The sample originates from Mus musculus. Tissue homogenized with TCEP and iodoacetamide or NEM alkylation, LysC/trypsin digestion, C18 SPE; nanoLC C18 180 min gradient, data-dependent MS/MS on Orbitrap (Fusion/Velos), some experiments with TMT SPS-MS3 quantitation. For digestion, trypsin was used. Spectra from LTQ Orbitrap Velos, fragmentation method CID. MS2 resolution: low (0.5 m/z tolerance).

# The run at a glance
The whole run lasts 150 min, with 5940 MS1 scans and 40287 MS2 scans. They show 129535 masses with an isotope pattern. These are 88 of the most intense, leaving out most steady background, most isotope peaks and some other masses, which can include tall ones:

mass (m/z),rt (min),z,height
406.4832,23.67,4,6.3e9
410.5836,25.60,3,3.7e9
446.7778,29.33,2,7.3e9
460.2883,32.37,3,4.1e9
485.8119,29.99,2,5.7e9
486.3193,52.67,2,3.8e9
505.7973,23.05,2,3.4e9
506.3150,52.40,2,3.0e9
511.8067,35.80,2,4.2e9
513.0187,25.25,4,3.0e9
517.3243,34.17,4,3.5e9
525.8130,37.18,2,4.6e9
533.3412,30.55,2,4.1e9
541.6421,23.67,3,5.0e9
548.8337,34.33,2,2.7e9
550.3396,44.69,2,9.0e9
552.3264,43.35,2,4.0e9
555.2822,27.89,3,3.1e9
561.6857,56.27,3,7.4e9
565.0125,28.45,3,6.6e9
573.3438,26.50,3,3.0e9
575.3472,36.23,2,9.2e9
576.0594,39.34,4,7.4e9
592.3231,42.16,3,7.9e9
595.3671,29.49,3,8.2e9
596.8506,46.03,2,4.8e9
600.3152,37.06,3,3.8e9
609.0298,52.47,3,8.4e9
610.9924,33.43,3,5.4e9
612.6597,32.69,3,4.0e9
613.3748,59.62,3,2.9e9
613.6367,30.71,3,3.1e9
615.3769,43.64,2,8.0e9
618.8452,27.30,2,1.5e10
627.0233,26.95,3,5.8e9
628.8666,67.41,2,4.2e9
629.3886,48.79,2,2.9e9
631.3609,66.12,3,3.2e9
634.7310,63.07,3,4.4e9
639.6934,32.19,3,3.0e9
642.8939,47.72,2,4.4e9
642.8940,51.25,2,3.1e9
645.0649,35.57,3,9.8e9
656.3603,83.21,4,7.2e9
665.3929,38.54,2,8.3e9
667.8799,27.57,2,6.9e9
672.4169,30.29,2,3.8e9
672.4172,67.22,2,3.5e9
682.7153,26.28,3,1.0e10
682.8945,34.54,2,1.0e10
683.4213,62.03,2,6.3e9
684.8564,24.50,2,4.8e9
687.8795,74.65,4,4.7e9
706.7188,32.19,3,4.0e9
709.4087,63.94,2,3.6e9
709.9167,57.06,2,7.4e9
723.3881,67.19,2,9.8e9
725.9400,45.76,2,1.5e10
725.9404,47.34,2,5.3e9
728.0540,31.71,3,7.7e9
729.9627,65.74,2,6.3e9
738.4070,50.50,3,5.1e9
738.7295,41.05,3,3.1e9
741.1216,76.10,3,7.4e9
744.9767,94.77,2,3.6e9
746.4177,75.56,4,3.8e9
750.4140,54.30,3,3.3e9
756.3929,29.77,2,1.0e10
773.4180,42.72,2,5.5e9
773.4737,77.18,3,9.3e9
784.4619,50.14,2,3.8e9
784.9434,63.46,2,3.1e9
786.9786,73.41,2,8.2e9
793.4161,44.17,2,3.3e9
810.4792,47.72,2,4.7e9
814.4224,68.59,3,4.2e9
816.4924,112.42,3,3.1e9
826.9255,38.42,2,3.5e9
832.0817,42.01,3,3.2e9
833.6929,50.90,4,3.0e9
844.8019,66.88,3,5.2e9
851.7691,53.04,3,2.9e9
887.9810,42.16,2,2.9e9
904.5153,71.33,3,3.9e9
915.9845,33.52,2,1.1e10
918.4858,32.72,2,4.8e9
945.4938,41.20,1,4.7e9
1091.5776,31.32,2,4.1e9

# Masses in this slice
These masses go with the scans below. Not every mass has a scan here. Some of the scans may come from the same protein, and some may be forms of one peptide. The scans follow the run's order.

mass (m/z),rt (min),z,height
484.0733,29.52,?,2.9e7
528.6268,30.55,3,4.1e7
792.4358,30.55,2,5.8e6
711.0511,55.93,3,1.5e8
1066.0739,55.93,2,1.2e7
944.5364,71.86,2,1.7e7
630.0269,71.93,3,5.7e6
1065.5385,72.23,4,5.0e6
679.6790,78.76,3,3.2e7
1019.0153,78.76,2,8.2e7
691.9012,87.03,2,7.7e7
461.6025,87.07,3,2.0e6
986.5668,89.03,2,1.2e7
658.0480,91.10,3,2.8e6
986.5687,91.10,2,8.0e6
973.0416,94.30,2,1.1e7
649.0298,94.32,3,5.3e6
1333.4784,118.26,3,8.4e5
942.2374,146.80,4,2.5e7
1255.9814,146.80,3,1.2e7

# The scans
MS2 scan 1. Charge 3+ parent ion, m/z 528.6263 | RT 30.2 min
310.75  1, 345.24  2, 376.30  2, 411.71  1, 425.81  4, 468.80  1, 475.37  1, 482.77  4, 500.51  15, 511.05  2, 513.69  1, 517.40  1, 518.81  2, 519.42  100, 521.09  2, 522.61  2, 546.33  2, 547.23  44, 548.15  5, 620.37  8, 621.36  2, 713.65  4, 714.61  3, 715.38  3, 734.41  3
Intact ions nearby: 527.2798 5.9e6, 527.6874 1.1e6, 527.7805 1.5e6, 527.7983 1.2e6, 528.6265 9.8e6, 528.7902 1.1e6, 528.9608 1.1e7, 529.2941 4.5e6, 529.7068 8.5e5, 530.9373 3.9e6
Best candidate: (tmt)-DSDFRNPFK(tmt)
Probability: 99%
Not ruled out: n/a
Source protein: Coiled-coil domain-containing protein 134 (Ccdc134, Q8C7V8)
Peaks accounted for:
310.75  1 "?", 345.24  2 "?", 376.30  2 "?", 411.71  1 "?", 425.81  4 "b5²⁺", 468.80  1 "?", 475.37  1 "?", 482.77  4 "b6²⁺", 500.51  15 "?", 511.05  2 "?", 513.69  1 "?", 517.40  1 "?", 518.81  2 "?", 519.42  100 "y6²⁺", 521.09  2 "?", 522.61  2 "?", 546.33  2 "?", 547.23  44 "b3", 548.15  5 "b3 isotope", 620.37  8 "?", 621.36  2 "?", 713.65  4 "?", 714.61  3 "?", 715.38  3 "?", 734.41  3 "y4"

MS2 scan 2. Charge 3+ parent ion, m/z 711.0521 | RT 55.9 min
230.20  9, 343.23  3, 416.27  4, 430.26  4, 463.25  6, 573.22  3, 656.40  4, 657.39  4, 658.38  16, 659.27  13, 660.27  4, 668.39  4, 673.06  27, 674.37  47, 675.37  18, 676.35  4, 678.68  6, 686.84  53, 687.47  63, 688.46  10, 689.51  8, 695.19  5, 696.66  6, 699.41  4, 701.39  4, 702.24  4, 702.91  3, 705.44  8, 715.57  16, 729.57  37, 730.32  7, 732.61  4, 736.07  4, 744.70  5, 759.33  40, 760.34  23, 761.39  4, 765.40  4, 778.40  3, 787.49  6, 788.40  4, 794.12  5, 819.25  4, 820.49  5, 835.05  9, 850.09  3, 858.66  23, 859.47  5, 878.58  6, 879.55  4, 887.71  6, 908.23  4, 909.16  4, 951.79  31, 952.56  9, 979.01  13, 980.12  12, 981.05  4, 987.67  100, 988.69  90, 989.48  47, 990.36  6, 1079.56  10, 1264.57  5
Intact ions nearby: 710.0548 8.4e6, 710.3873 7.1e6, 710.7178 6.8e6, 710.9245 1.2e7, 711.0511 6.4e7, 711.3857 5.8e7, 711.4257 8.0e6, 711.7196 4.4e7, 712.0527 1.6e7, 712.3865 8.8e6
Best candidate: (tmt)-WC(nem)DC(nem)K(tmt)LPNSK(tmt)
Probability: 99%
Not ruled out: n/a
Source protein: TAR DNA-binding protein 43 (Tardbp, Q921F2)
Peaks accounted for:
230.20  9 "?", 343.23  3 "?", 416.27  4 "b1", 430.26  4 "?", 463.25  6 "y2", 573.22  3 "?", 656.40  4 "y4-H2O", 657.39  4 "?", 658.38  16 "?", 659.27  13 "?", 660.27  4 "?", 668.39  4 "?", 673.06  27 "b5²⁺", 674.37  47 "y4", 675.37  18 "y4 isotope", 676.35  4 "?", 678.68  6 "?", 686.84  53 "y7²⁺", 687.47  63 "?", 688.46  10 "?", 689.51  8 "?", 695.19  5 "?", 696.66  6 "?", 699.41  4 "?", 701.39  4 "?", 702.24  4 "?", 702.91  3 "?", 705.44  8 "parent-H2O³⁺", 715.57  16 "?", 729.57  37 "b6²⁺", 730.32  7 "?", 732.61  4 "?", 736.07  4 "?", 744.70  5 "y8²⁺", 759.33  40 "b3", 760.34  23 "b3 isotope", 761.39  4 "?", 765.40  4 "?", 778.40  3 "?", 787.49  6 "y5", 788.40  4 "y5 isotope", 794.12  5 "?", 819.25  4 "?", 820.49  5 "?", 835.05  9 "b8²⁺", 850.09  3 "?", 858.66  23 "y9²⁺", 859.47  5 "?", 878.58  6 "b9²⁺", 879.55  4 "?", 887.71  6 "?", 908.23  4 "?", 909.16  4 "?", 951.79  31 "?", 952.56  9 "?", 979.01  13 "?", 980.12  12 "?", 981.05  4 "?", 987.67  100 "b4", 988.69  90 "?", 989.48  47 "?", 990.36  6 "?", 1079.56  10 "?", 1264.57  5 "?"

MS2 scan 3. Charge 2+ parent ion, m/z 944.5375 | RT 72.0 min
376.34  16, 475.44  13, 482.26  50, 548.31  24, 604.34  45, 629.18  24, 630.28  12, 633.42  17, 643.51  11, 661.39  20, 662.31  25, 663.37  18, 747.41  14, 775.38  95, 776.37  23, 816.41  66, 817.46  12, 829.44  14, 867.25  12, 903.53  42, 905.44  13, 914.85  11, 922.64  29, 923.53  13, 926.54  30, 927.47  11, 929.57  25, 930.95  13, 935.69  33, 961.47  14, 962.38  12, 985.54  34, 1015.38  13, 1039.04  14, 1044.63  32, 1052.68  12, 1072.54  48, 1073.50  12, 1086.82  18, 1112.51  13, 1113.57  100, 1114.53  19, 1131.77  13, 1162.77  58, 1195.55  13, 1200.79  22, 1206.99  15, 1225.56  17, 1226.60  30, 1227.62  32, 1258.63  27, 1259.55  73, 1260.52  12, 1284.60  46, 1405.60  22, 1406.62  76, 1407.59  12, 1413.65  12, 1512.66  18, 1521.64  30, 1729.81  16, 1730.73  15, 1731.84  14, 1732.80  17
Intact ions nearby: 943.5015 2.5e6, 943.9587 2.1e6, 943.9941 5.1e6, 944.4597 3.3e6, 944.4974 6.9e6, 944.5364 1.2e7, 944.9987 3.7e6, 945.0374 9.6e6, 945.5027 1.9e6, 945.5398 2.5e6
Best candidate: (tmt)-GFNLNPLSPDEVK(tmt)
Probability: 99%
Not ruled out: n/a
Source protein: p53 and DNA damage-regulated protein 1 (Pdrg1, P59048)
Peaks accounted for:
376.34  16 "y1", 475.44  13 "y2", 482.26  50 "?", 548.31  24 "b3", 604.34  45 "y3", 629.18  24 "?", 630.28  12 "?", 633.42  17 "a4", 643.51  11 "?", 661.39  20 "b4", 662.31  25 "?", 663.37  18 "?", 747.41  14 "a5", 775.38  95 "b5", 776.37  23 "b5 isotope", 816.41  66 "y5", 817.46  12 "y5 isotope", 829.44  14 "?", 867.25  12 "?", 903.53  42 "y6", 905.44  13 "?", 914.85  11 "?", 922.64  29 "?", 923.53  13 "?", 926.54  30 "?", 927.47  11 "?", 929.57  25 "?", 930.95  13 "?", 935.69  33 "parent-H2O²⁺", 961.47  14 "?", 962.38  12 "?", 985.54  34 "b7", 1015.38  13 "?", 1039.04  14 "?", 1044.63  32 "?", 1052.68  12 "?", 1072.54  48 "b8", 1073.50  12 "b8 isotope", 1086.82  18 "?", 1112.51  13 "?", 1113.57  100 "y8", 1114.53  19 "y8 isotope", 1131.77  13 "?", 1162.77  58 "?", 1195.55  13 "?", 1200.79  22 "?", 1206.99  15 "?", 1225.56  17 "?", 1226.60  30 "?", 1227.62  32 "y9", 1258.63  27 "?", 1259.55  73 "?", 1260.52  12 "?", 1284.60  46 "b10", 1405.60  22 "?", 1406.62  76 "?", 1407.59  12 "?", 1413.65  12 "b11", 1512.66  18 "b12", 1521.64  30 "?", 1729.81  16 "?", 1730.73  15 "?", 1731.84  14 "?", 1732.80  17 "?"

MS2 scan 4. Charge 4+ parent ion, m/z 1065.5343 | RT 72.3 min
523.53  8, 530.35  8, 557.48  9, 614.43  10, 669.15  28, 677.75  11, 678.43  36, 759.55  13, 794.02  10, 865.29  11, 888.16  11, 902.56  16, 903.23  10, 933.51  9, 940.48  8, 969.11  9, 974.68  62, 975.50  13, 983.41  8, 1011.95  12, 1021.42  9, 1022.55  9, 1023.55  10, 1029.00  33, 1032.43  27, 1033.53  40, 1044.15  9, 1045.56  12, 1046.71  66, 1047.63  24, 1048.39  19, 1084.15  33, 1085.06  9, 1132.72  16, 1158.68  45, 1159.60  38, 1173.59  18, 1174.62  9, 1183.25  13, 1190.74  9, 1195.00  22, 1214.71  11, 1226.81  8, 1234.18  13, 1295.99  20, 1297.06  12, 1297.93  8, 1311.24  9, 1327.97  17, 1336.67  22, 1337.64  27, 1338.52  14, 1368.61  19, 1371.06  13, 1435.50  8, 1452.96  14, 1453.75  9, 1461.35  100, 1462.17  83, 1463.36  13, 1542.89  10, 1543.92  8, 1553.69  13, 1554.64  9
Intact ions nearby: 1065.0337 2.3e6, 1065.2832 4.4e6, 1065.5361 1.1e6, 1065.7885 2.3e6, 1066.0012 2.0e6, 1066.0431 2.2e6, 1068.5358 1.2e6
Best candidate: (tmt)-AIYTPAQAQYPMTGFAPQAGLPSHSVQVADHFDGNSPR at M+3
Probability: 80%
Not ruled out: n/a
Source protein: Uncharacterized protein FLJ45252 homolog (Q6PIU9), if the peptide is right
Peaks accounted for:
523.53  8 "?", 530.35  8 "y5", 557.48  9 "?", 614.43  10 "?", 669.15  28 "?", 677.75  11 "?", 678.43  36 "b4", 759.55  13 "?", 794.02  10 "?", 865.29  11 "?", 888.16  11 "?", 902.56  16 "?", 903.23  10 "?", 933.51  9 "?", 940.48  8 "?", 969.11  9 "?", 974.68  62 "b7", 975.50  13 "b7 isotope", 983.41  8 "?", 1011.95  12 "?", 1021.42  9 "?", 1022.55  9 "?", 1023.55  10 "?", 1029.00  33 "?", 1032.43  27 "?", 1033.53  40 "?", 1044.15  9 "?", 1045.56  12 "b8", 1046.71  66 "?", 1047.63  24 "?", 1048.39  19 "?", 1084.15  33 "?", 1085.06  9 "?", 1132.72  16 "?", 1158.68  45 "y22²⁺", 1159.60  38 "?", 1173.59  18 "b9", 1174.62  9 "b9 isotope", 1183.25  13 "?", 1190.74  9 "?", 1195.00  22 "?", 1214.71  11 "y11", 1226.81  8 "?", 1234.18  13 "?", 1295.99  20 "y25²⁺ or b23²⁺", 1297.06  12 "?", 1297.93  8 "?", 1311.24  9 "?", 1327.97  17 "?", 1336.67  22 "b10", 1337.64  27 "?", 1338.52  14 "?", 1368.61  19 "?", 1371.06  13 "?", 1435.50  8 "?", 1452.96  14 "?", 1453.75  9 "?", 1461.35  100 "?", 1462.17  83 "?", 1463.36  13 "?", 1542.89  10 "?", 1543.92  8 "?", 1553.69  13 "?", 1554.64  9 "?"

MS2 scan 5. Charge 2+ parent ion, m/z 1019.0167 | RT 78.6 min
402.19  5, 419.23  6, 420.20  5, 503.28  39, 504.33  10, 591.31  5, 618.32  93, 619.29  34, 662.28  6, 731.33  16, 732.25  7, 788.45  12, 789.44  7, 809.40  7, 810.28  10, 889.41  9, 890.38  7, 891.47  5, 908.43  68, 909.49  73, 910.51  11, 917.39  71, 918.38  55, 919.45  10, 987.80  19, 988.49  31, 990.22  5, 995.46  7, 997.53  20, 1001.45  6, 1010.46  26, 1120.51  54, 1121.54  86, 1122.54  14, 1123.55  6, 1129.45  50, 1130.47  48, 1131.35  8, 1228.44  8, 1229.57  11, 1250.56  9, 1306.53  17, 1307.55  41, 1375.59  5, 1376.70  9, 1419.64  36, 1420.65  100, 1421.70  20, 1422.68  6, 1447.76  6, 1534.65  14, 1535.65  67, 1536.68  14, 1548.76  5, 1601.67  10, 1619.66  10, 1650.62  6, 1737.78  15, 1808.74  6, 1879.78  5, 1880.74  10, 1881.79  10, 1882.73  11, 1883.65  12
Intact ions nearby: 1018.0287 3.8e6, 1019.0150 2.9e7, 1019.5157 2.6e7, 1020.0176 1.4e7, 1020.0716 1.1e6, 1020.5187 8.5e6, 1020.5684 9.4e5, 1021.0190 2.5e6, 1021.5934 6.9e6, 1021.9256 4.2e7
Best candidate: (tmt)-ASDDLGEPDVFATAPFR
Probability: 99%
Not ruled out: n/a
Source protein: Uncharacterized protein FLJ45252 homolog (Q6PIU9)
Peaks accounted for:
402.19  5 "y3-NH3", 419.23  6 "y3", 420.20  5 "?", 503.28  39 "b3", 504.33  10 "b3 isotope", 591.31  5 "y5", 618.32  93 "b4", 619.29  34 "b4 isotope", 662.28  6 "y6", 731.33  16 "b5", 732.25  7 "b5 isotope", 788.45  12 "b6", 789.44  7 "b6 isotope", 809.40  7 "y7", 810.28  10 "?", 889.41  9 "a7", 890.38  7 "?", 891.47  5 "?", 908.43  68 "y8", 909.49  73 "?", 910.51  11 "?", 917.39  71 "b7", 918.38  55 "?", 919.45  10 "?", 987.80  19 "?", 988.49  31 "?", 990.22  5 "?", 995.46  7 "?", 997.53  20 "?", 1001.45  6 "?", 1010.46  26 "?", 1120.51  54 "y10", 1121.54  86 "?", 1122.54  14 "?", 1123.55  6 "?", 1129.45  50 "b9", 1130.47  48 "?", 1131.35  8 "?", 1228.44  8 "b10", 1229.57  11 "?", 1250.56  9 "?", 1306.53  17 "y12", 1307.55  41 "?", 1375.59  5 "b11", 1376.70  9 "?", 1419.64  36 "y13", 1420.65  100 "?", 1421.70  20 "?", 1422.68  6 "?", 1447.76  6 "?", 1534.65  14 "y14", 1535.65  67 "?", 1536.68  14 "?", 1548.76  5 "?", 1601.67  10 "b14-NH3", 1619.66  10 "?", 1650.62  6 "?", 1737.78  15 "?", 1808.74  6 "?", 1879.78  5 "?", 1880.74  10 "?", 1881.79  10 "?", 1882.73  11 "?", 1883.65  12 "?"

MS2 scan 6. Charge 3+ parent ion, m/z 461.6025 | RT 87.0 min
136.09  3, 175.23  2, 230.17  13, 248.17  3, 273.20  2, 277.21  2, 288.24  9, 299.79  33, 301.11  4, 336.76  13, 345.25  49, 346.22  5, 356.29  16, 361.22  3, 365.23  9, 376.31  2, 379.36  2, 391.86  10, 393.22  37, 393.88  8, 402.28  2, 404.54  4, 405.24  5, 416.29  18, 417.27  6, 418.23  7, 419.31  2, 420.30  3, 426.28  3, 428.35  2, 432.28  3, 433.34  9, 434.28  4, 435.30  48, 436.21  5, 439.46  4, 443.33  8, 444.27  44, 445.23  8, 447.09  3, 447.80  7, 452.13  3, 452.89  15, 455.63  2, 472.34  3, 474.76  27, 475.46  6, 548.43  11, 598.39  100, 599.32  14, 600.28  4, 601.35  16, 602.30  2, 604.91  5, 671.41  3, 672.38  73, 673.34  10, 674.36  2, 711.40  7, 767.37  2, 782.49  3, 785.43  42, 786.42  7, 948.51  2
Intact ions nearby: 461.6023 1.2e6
Best candidate: (tmt)-ELEALYFLR
Probability: 99%
Not ruled out: n/a
Source protein: Electron transfer flavoprotein regulatory factor 1 (Etfrf1, Q91V16)
Peaks accounted for:
136.09  3 "immonium Y", 175.23  2 "y1", 230.17  13 "?", 248.17  3 "?", 273.20  2 "?", 277.21  2 "?", 288.24  9 "y2", 299.79  33 "y4²⁺", 301.11  4 "?", 336.76  13 "b4²⁺", 345.25  49 "?", 346.22  5 "?", 356.29  16 "y5²⁺", 361.22  3 "?", 365.23  9 "?", 376.31  2 "?", 379.36  2 "?", 391.86  10 "y6²⁺", 393.22  37 "b5²⁺", 393.88  8 "?", 402.28  2 "?", 404.54  4 "?", 405.24  5 "?", 416.29  18 "?", 417.27  6 "?", 418.23  7 "y3-NH3", 419.31  2 "y3-NH3 isotope", 420.30  3 "?", 426.28  3 "?", 428.35  2 "?", 432.28  3 "?", 433.34  9 "?", 434.28  4 "?", 435.30  48 "y3", 436.21  5 "y3 isotope", 439.46  4 "?", 443.33  8 "?", 444.27  44 "a2", 445.23  8 "?", 447.09  3 "?", 447.80  7 "?", 452.13  3 "?", 452.89  15 "?", 455.63  2 "?", 472.34  3 "b2", 474.76  27 "b6²⁺", 475.46  6 "?", 548.43  11 "b7²⁺", 598.39  100 "y4", 599.32  14 "y4 isotope", 600.28  4 "?", 601.35  16 "b3", 602.30  2 "b3 isotope", 604.91  5 "b8²⁺", 671.41  3 "?", 672.38  73 "b4", 673.34  10 "b4 isotope", 674.36  2 "?", 711.40  7 "y5", 767.37  2 "?", 782.49  3 "y6", 785.43  42 "b5", 786.42  7 "b5 isotope", 948.51  2 "b6"

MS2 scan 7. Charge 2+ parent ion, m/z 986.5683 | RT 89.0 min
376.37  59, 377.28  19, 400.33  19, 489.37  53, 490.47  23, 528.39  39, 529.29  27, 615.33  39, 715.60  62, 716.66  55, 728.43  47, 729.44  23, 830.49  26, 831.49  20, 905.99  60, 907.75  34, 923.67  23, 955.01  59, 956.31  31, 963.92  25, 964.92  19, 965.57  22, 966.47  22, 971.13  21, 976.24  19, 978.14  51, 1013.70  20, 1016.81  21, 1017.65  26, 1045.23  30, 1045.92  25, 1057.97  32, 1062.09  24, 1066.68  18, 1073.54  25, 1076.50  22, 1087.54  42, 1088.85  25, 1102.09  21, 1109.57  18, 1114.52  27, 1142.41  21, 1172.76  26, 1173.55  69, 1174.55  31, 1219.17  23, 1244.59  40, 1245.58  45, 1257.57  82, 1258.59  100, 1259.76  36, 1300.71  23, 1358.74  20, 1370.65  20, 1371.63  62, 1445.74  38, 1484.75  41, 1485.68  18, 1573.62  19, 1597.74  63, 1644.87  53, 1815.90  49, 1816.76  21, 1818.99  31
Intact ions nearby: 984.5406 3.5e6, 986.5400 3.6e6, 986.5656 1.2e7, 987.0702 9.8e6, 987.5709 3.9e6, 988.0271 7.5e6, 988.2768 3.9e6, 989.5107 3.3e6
Best candidate: (tmt)-VAQSLC(nem)GEDLIIK(tmt)
Probability: 99%
Not ruled out: n/a
Source protein: TAR DNA-binding protein 43 (Tardbp, Q921F2)
Peaks accounted for:
376.37  59 "y1", 377.28  19 "y1 isotope", 400.33  19 "b2", 489.37  53 "y2", 490.47  23 "y2 isotope", 528.39  39 "b3", 529.29  27 "?", 615.33  39 "b4", 715.60  62 "y4", 716.66  55 "?", 728.43  47 "b5", 729.44  23 "b5 isotope", 830.49  26 "y5", 831.49  20 "?", 905.99  60 "?", 907.75  34 "?", 923.67  23 "?", 955.01  59 "?", 956.31  31 "?", 963.92  25 "?", 964.92  19 "?", 965.57  22 "?", 966.47  22 "?", 971.13  21 "?", 976.24  19 "?", 978.14  51 "?", 1013.70  20 "?", 1016.81  21 "?", 1017.65  26 "?", 1045.23  30 "?", 1045.92  25 "?", 1057.97  32 "?", 1062.09  24 "?", 1066.68  18 "?", 1073.54  25 "?", 1076.50  22 "?", 1087.54  42 "?", 1088.85  25 "?", 1102.09  21 "?", 1109.57  18 "?", 1114.52  27 "?", 1142.41  21 "?", 1172.76  26 "?", 1173.55  69 "?", 1174.55  31 "?", 1219.17  23 "?", 1244.59  40 "y8", 1245.58  45 "?", 1257.57  82 "b9", 1258.59  100 "?", 1259.76  36 "?", 1300.71  23 "?", 1358.74  20 "?", 1370.65  20 "b10", 1371.63  62 "?", 1445.74  38 "?", 1484.75  41 "?", 1485.68  18 "?", 1573.62  19 "?", 1597.74  63 "?", 1644.87  53 "?", 1815.90  49 "?", 1816.76  21 "?", 1818.99  31 "?"

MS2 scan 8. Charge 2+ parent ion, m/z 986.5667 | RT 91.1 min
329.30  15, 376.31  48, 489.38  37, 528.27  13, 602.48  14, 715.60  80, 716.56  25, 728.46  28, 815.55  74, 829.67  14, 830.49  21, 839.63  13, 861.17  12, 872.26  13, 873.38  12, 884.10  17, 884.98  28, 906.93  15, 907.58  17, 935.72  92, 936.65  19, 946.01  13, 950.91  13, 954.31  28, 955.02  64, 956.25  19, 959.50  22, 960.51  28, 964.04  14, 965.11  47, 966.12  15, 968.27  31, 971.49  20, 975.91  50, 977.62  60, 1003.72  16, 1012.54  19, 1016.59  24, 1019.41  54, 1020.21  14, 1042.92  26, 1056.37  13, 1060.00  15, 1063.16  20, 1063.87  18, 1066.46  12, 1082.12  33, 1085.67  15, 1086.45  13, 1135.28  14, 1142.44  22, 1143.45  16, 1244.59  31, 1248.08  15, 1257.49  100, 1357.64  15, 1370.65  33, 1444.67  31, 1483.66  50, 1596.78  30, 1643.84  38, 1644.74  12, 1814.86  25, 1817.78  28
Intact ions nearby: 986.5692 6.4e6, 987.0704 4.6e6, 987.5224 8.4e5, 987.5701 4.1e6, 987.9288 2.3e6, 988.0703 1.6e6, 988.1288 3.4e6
Same precursor as scan 7, but 2 min later. Recurring here: scan 7's b5, b9, b10, y1, y2, y4, y5 and y8.
Best candidate: (tmt)-VAQSLC(nem)GEDLIIK(tmt)
Probability: 99%
Not ruled out: n/a
Source protein: TAR DNA-binding protein 43 (Tardbp, Q921F2)
Peaks accounted for:
329.30  15 "b1", 376.31  48 "y1", 489.38  37 "y2", 528.27  13 "b3", 602.48  14 "y3", 715.60  80 "y4", 716.56  25 "y4 isotope", 728.46  28 "b5", 815.55  74 "?", 829.67  14 "?", 830.49  21 "y5", 839.63  13 "?", 861.17  12 "?", 872.26  13 "?", 873.38  12 "?", 884.10  17 "?", 884.98  28 "?", 906.93  15 "?", 907.58  17 "?", 935.72  92 "?", 936.65  19 "?", 946.01  13 "?", 950.91  13 "?", 954.31  28 "?", 955.02  64 "?", 956.25  19 "?", 959.50  22 "y6", 960.51  28 "?", 964.04  14 "?", 965.11  47 "?", 966.12  15 "?", 968.27  31 "?", 971.49  20 "?", 975.91  50 "?", 977.62  60 "parent-H2O²⁺", 1003.72  16 "?", 1012.54  19 "?", 1016.59  24 "y7", 1019.41  54 "?", 1020.21  14 "?", 1042.92  26 "?", 1056.37  13 "?", 1060.00  15 "?", 1063.16  20 "?", 1063.87  18 "?", 1066.46  12 "?", 1082.12  33 "?", 1085.67  15 "?", 1086.45  13 "?", 1135.28  14 "?", 1142.44  22 "b8", 1143.45  16 "b8 isotope", 1244.59  31 "y8", 1248.08  15 "?", 1257.49  100 "b9", 1357.64  15 "y9", 1370.65  33 "b10", 1444.67  31 "y10", 1483.66  50 "b11", 1596.78  30 "b12", 1643.84  38 "y12", 1644.74  12 "y12 isotope", 1814.86  25 "?", 1817.78  28 "?"

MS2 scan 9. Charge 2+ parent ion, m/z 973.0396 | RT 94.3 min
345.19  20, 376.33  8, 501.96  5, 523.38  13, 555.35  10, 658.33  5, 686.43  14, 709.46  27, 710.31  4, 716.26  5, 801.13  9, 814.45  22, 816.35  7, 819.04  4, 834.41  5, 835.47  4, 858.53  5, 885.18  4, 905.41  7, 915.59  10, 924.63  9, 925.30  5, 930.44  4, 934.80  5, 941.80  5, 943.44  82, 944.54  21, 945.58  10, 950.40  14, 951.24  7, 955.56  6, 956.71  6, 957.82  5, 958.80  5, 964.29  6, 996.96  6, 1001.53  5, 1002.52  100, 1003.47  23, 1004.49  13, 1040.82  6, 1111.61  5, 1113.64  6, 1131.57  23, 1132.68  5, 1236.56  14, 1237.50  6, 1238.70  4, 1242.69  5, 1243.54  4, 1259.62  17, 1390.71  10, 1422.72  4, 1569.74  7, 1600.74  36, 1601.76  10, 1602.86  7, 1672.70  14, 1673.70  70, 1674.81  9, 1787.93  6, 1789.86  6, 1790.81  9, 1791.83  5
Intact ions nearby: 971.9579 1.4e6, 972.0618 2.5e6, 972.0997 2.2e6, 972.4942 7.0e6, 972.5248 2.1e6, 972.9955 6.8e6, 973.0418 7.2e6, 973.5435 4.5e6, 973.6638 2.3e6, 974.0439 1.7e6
Best candidate: (tmt)-DPLMQEPPVWFK(tmt)
Probability: 99%
Not ruled out: n/a
Source protein: Sigma intracellular receptor 2 (Tmem97, Q8VD00)
Peaks accounted for:
345.19  20 "b1", 376.33  8 "y1", 501.96  5 "y6²⁺", 523.38  13 "y2", 555.35  10 "b3", 658.33  5 "a4", 686.43  14 "b4", 709.46  27 "y3", 710.31  4 "y3 isotope", 716.26  5 "?", 801.13  9 "y11²⁺", 814.45  22 "b5", 816.35  7 "?", 819.04  4 "?", 834.41  5 "?", 835.47  4 "?", 858.53  5 "?", 885.18  4 "?", 905.41  7 "y5", 915.59  10 "?", 924.63  9 "?", 925.30  5 "b6-H2O", 930.44  4 "?", 934.80  5 "?", 941.80  5 "?", 943.44  82 "b6", 944.54  21 "b6 isotope", 945.58  10 "?", 950.40  14 "?", 951.24  7 "?", 955.56  6 "?", 956.71  6 "?", 957.82  5 "?", 958.80  5 "?", 964.29  6 "?", 996.96  6 "?", 1001.53  5 "?", 1002.52  100 "y6", 1003.47  23 "y6 isotope", 1004.49  13 "?", 1040.82  6 "?", 1111.61  5 "?", 1113.64  6 "y7-H2O", 1131.57  23 "y7", 1132.68  5 "y7 isotope", 1236.56  14 "b9", 1237.50  6 "b9 isotope", 1238.70  4 "?", 1242.69  5 "y8-NH3", 1243.54  4 "y8-NH3 isotope", 1259.62  17 "y8", 1390.71  10 "y9", 1422.72  4 "b10", 1569.74  7 "b11", 1600.74  36 "y11", 1601.76  10 "y11 isotope", 1602.86  7 "?", 1672.70  14 "?", 1673.70  70 "?", 1674.81  9 "?", 1787.93  6 "?", 1789.86  6 "?", 1790.81  9 "?", 1791.83  5 "?"

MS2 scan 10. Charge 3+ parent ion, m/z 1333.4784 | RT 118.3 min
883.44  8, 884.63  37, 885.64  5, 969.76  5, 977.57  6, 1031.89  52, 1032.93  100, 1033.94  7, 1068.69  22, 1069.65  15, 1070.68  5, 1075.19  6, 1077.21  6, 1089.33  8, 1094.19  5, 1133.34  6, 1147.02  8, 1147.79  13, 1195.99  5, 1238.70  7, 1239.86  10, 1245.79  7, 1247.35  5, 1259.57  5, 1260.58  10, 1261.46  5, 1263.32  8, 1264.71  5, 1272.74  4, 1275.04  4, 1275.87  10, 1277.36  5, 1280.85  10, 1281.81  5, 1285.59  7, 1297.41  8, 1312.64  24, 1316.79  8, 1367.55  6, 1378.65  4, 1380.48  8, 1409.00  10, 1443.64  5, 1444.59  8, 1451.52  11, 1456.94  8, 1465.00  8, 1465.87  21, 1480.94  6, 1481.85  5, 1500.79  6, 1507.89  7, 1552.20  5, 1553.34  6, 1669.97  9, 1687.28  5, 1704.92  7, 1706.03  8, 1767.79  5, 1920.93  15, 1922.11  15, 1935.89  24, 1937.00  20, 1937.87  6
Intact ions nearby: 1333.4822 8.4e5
Best candidate: (tmt)-IEASK(tmt)NELHN(deam)LLDK(tmt)PQLQGIPVLVLGNK(tmt)
Probability: 30%
Not ruled out: (tmt)-IEASK(tmt)N(deam)ELHNLLDK(tmt)PQLQGIPVLVLGNK(tmt) (prob. 25%); (tmt)-IEASK(tmt)NELHNLLDK(tmt)PQLQGIPVLVLGNK(tmt) at M+1 (prob. 10%); (tmt)-IEASK(tmt)NELHNLLDK(tmt)PQ(deam)LQGIPVLVLGNK(tmt) (prob. 5%)
Source protein: ADP-ribosylation factor-like protein 8A (Arl8a, Q8VEH3), if the peptide is right
Fragments explained for the first candidate:
883.44  8 "?", 884.63  37 "?", 885.64  5 "?", 969.76  5 "?", 977.57  6 "?", 1031.89  52 "y15²⁺", 1032.93  100 "?", 1033.94  7 "?", 1068.69  22 "y8", 1069.65  15 "y8 isotope", 1070.68  5 "?", 1075.19  6 "?", 1077.21  6 "?", 1089.33  8 "y16²⁺", 1094.19  5 "?", 1133.34  6 "?", 1147.02  8 "?", 1147.79  13 "b14²⁺", 1195.99  5 "?", 1238.70  7 "y10", 1239.86  10 "?", 1245.79  7 "?", 1247.35  5 "?", 1259.57  5 "?", 1260.58  10 "b16²⁺", 1261.46  5 "?", 1263.32  8 "?", 1264.71  5 "?", 1272.74  4 "?", 1275.04  4 "?", 1275.87  10 "?", 1277.36  5 "?", 1280.85  10 "?", 1281.81  5 "?", 1285.59  7 "?", 1297.41  8 "?", 1312.64  24 "?", 1316.79  8 "b17²⁺", 1367.55  6 "?", 1378.65  4 "?", 1380.48  8 "?", 1409.00  10 "?", 1443.64  5 "?", 1444.59  8 "?", 1451.52  11 "?", 1456.94  8 "?", 1465.00  8 "?", 1465.87  21 "b20²⁺", 1480.94  6 "b9", 1481.85  5 "b9 isotope", 1500.79  6 "?", 1507.89  7 "?", 1552.20  5 "?", 1553.34  6 "?", 1669.97  9 "b24²⁺", 1687.28  5 "?", 1704.92  7 "y14", 1706.03  8 "y14 isotope", 1767.79  5 "?", 1920.93  15 "?", 1922.11  15 "?", 1935.89  24 "?", 1937.00  20 "?", 1937.87  6 "?"

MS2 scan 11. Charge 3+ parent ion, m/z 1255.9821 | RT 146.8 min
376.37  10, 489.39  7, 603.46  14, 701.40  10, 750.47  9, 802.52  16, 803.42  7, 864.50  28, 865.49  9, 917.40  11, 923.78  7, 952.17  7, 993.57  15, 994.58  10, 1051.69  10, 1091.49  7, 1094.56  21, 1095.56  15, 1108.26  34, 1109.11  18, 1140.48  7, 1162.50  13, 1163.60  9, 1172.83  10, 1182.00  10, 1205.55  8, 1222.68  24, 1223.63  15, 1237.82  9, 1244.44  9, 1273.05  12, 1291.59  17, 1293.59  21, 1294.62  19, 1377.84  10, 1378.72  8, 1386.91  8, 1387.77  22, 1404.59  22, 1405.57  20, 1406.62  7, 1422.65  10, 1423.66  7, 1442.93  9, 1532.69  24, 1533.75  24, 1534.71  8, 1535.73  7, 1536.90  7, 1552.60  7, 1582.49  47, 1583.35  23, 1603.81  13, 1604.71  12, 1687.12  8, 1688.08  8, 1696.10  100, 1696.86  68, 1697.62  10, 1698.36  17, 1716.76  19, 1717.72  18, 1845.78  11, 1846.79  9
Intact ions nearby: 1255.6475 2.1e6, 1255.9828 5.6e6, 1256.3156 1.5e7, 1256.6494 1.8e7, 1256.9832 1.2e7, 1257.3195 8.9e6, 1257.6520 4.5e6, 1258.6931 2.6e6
Best candidate: (tmt)-SDGLVTDSSAELQALEQQLEEAQTENFNIK(tmt)
Probability: 99%
Not ruled out: n/a
Source protein: Early endosome antigen 1 (Eea1, Q8BL66)
Peaks accounted for:
376.37  10 "y1", 489.39  7 "?", 603.46  14 "y3", 701.40  10 "b5", 750.47  9 "y4", 802.52  16 "b6", 803.42  7 "b6 isotope", 864.50  28 "y5", 865.49  9 "y5 isotope", 917.40  11 "b7", 923.78  7 "b16²⁺", 952.17  7 "?", 993.57  15 "y6", 994.58  10 "y6 isotope", 1051.69  10 "b18²⁺", 1091.49  7 "b9", 1094.56  21 "y7", 1095.56  15 "y7 isotope", 1108.26  34 "b19²⁺", 1109.11  18 "?", 1140.48  7 "?", 1162.50  13 "b10", 1163.60  9 "b10 isotope", 1172.83  10 "b20²⁺ or y18-H2O²⁺", 1182.00  10 "y18²⁺", 1205.55  8 "y8-NH3", 1222.68  24 "y8", 1223.63  15 "y8 isotope", 1237.82  9 "?", 1244.44  9 "?", 1273.05  12 "b22²⁺", 1291.59  17 "b11", 1293.59  21 "y9", 1294.62  19 "y9 isotope", 1377.84  10 "?", 1378.72  8 "?", 1386.91  8 "?", 1387.77  22 "?", 1404.59  22 "b12", 1405.57  20 "b12 isotope", 1406.62  7 "?", 1422.65  10 "y10", 1423.66  7 "y10 isotope", 1442.93  9 "b25-H2O²⁺", 1532.69  24 "b13", 1533.75  24 "b13 isotope", 1534.71  8 "?", 1535.73  7 "?", 1536.90  7 "?", 1552.60  7 "?", 1582.49  47 "b27²⁺", 1583.35  23 "?", 1603.81  13 "b14", 1604.71  12 "b14 isotope", 1687.12  8 "?", 1688.08  8 "?", 1696.10  100 "b29²⁺", 1696.86  68 "?", 1697.62  10 "?", 1698.36  17 "?", 1716.76  19 "b15", 1717.72  18 "b15 isotope", 1845.78  11 "b16", 1846.79  9 "b16 isotope"

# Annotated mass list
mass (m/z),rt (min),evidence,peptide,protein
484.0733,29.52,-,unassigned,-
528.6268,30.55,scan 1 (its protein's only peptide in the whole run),(tmt)-DSDFRNPFK(tmt),Ccdc134 (rests on one peptide)
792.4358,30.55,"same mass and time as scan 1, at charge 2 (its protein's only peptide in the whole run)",(tmt)-DSDFRNPFK(tmt),Ccdc134 (rests on one peptide)
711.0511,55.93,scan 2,(tmt)-WC(nem)DC(nem)K(tmt)LPNSK(tmt),Tardbp
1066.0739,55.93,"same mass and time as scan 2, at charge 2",(tmt)-WC(nem)DC(nem)K(tmt)LPNSK(tmt),Tardbp
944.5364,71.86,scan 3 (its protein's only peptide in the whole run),(tmt)-GFNLNPLSPDEVK(tmt),Pdrg1 (rests on one peptide)
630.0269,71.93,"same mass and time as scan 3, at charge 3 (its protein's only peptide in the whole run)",(tmt)-GFNLNPLSPDEVK(tmt),Pdrg1 (rests on one peptide)
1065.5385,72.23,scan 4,(tmt)-AIYTPAQAQYPMTGFAPQAGLPSHSVQVADHFDGNSPR at M+3 (uncertain),"Uncharacterized protein FLJ45252 homolog (Q6PIU9), if the peptide is right"
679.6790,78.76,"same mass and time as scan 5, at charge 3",(tmt)-ASDDLGEPDVFATAPFR,Uncharacterized protein FLJ45252 homolog (Q6PIU9)
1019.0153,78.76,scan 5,(tmt)-ASDDLGEPDVFATAPFR,Uncharacterized protein FLJ45252 homolog (Q6PIU9)
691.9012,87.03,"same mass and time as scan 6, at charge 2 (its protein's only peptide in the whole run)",(tmt)-ELEALYFLR,Etfrf1 (rests on one peptide)
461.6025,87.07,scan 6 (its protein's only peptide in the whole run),(tmt)-ELEALYFLR,Etfrf1 (rests on one peptide)
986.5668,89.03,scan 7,(tmt)-VAQSLC(nem)GEDLIIK(tmt),Tardbp
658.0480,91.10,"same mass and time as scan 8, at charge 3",(tmt)-VAQSLC(nem)GEDLIIK(tmt),Tardbp
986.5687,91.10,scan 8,(tmt)-VAQSLC(nem)GEDLIIK(tmt),Tardbp
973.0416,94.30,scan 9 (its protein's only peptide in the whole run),(tmt)-DPLMQEPPVWFK(tmt),Tmem97 (rests on one peptide)
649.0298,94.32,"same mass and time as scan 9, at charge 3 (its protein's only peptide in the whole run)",(tmt)-DPLMQEPPVWFK(tmt),Tmem97 (rests on one peptide)
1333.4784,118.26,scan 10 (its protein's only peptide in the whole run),(tmt)-IEASK(tmt)NELHN(deam)LLDK(tmt)PQLQGIPVLVLGNK(tmt) (only a guess),"Arl8a, if the peptide is right (rests on one peptide)"
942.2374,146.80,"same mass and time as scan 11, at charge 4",(tmt)-SDGLVTDSSAELQALEQQLEEAQTENFNIK(tmt),Eea1
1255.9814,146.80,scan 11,(tmt)-SDGLVTDSSAELQALEQQLEEAQTENFNIK(tmt),Eea1

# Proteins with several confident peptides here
- Scans 2, 7 and 8: 2 peptides of TAR DNA-binding protein 43 (Tardbp, Q921F2). These scans cover residues 172-181 and 239-251 of its 414 residues.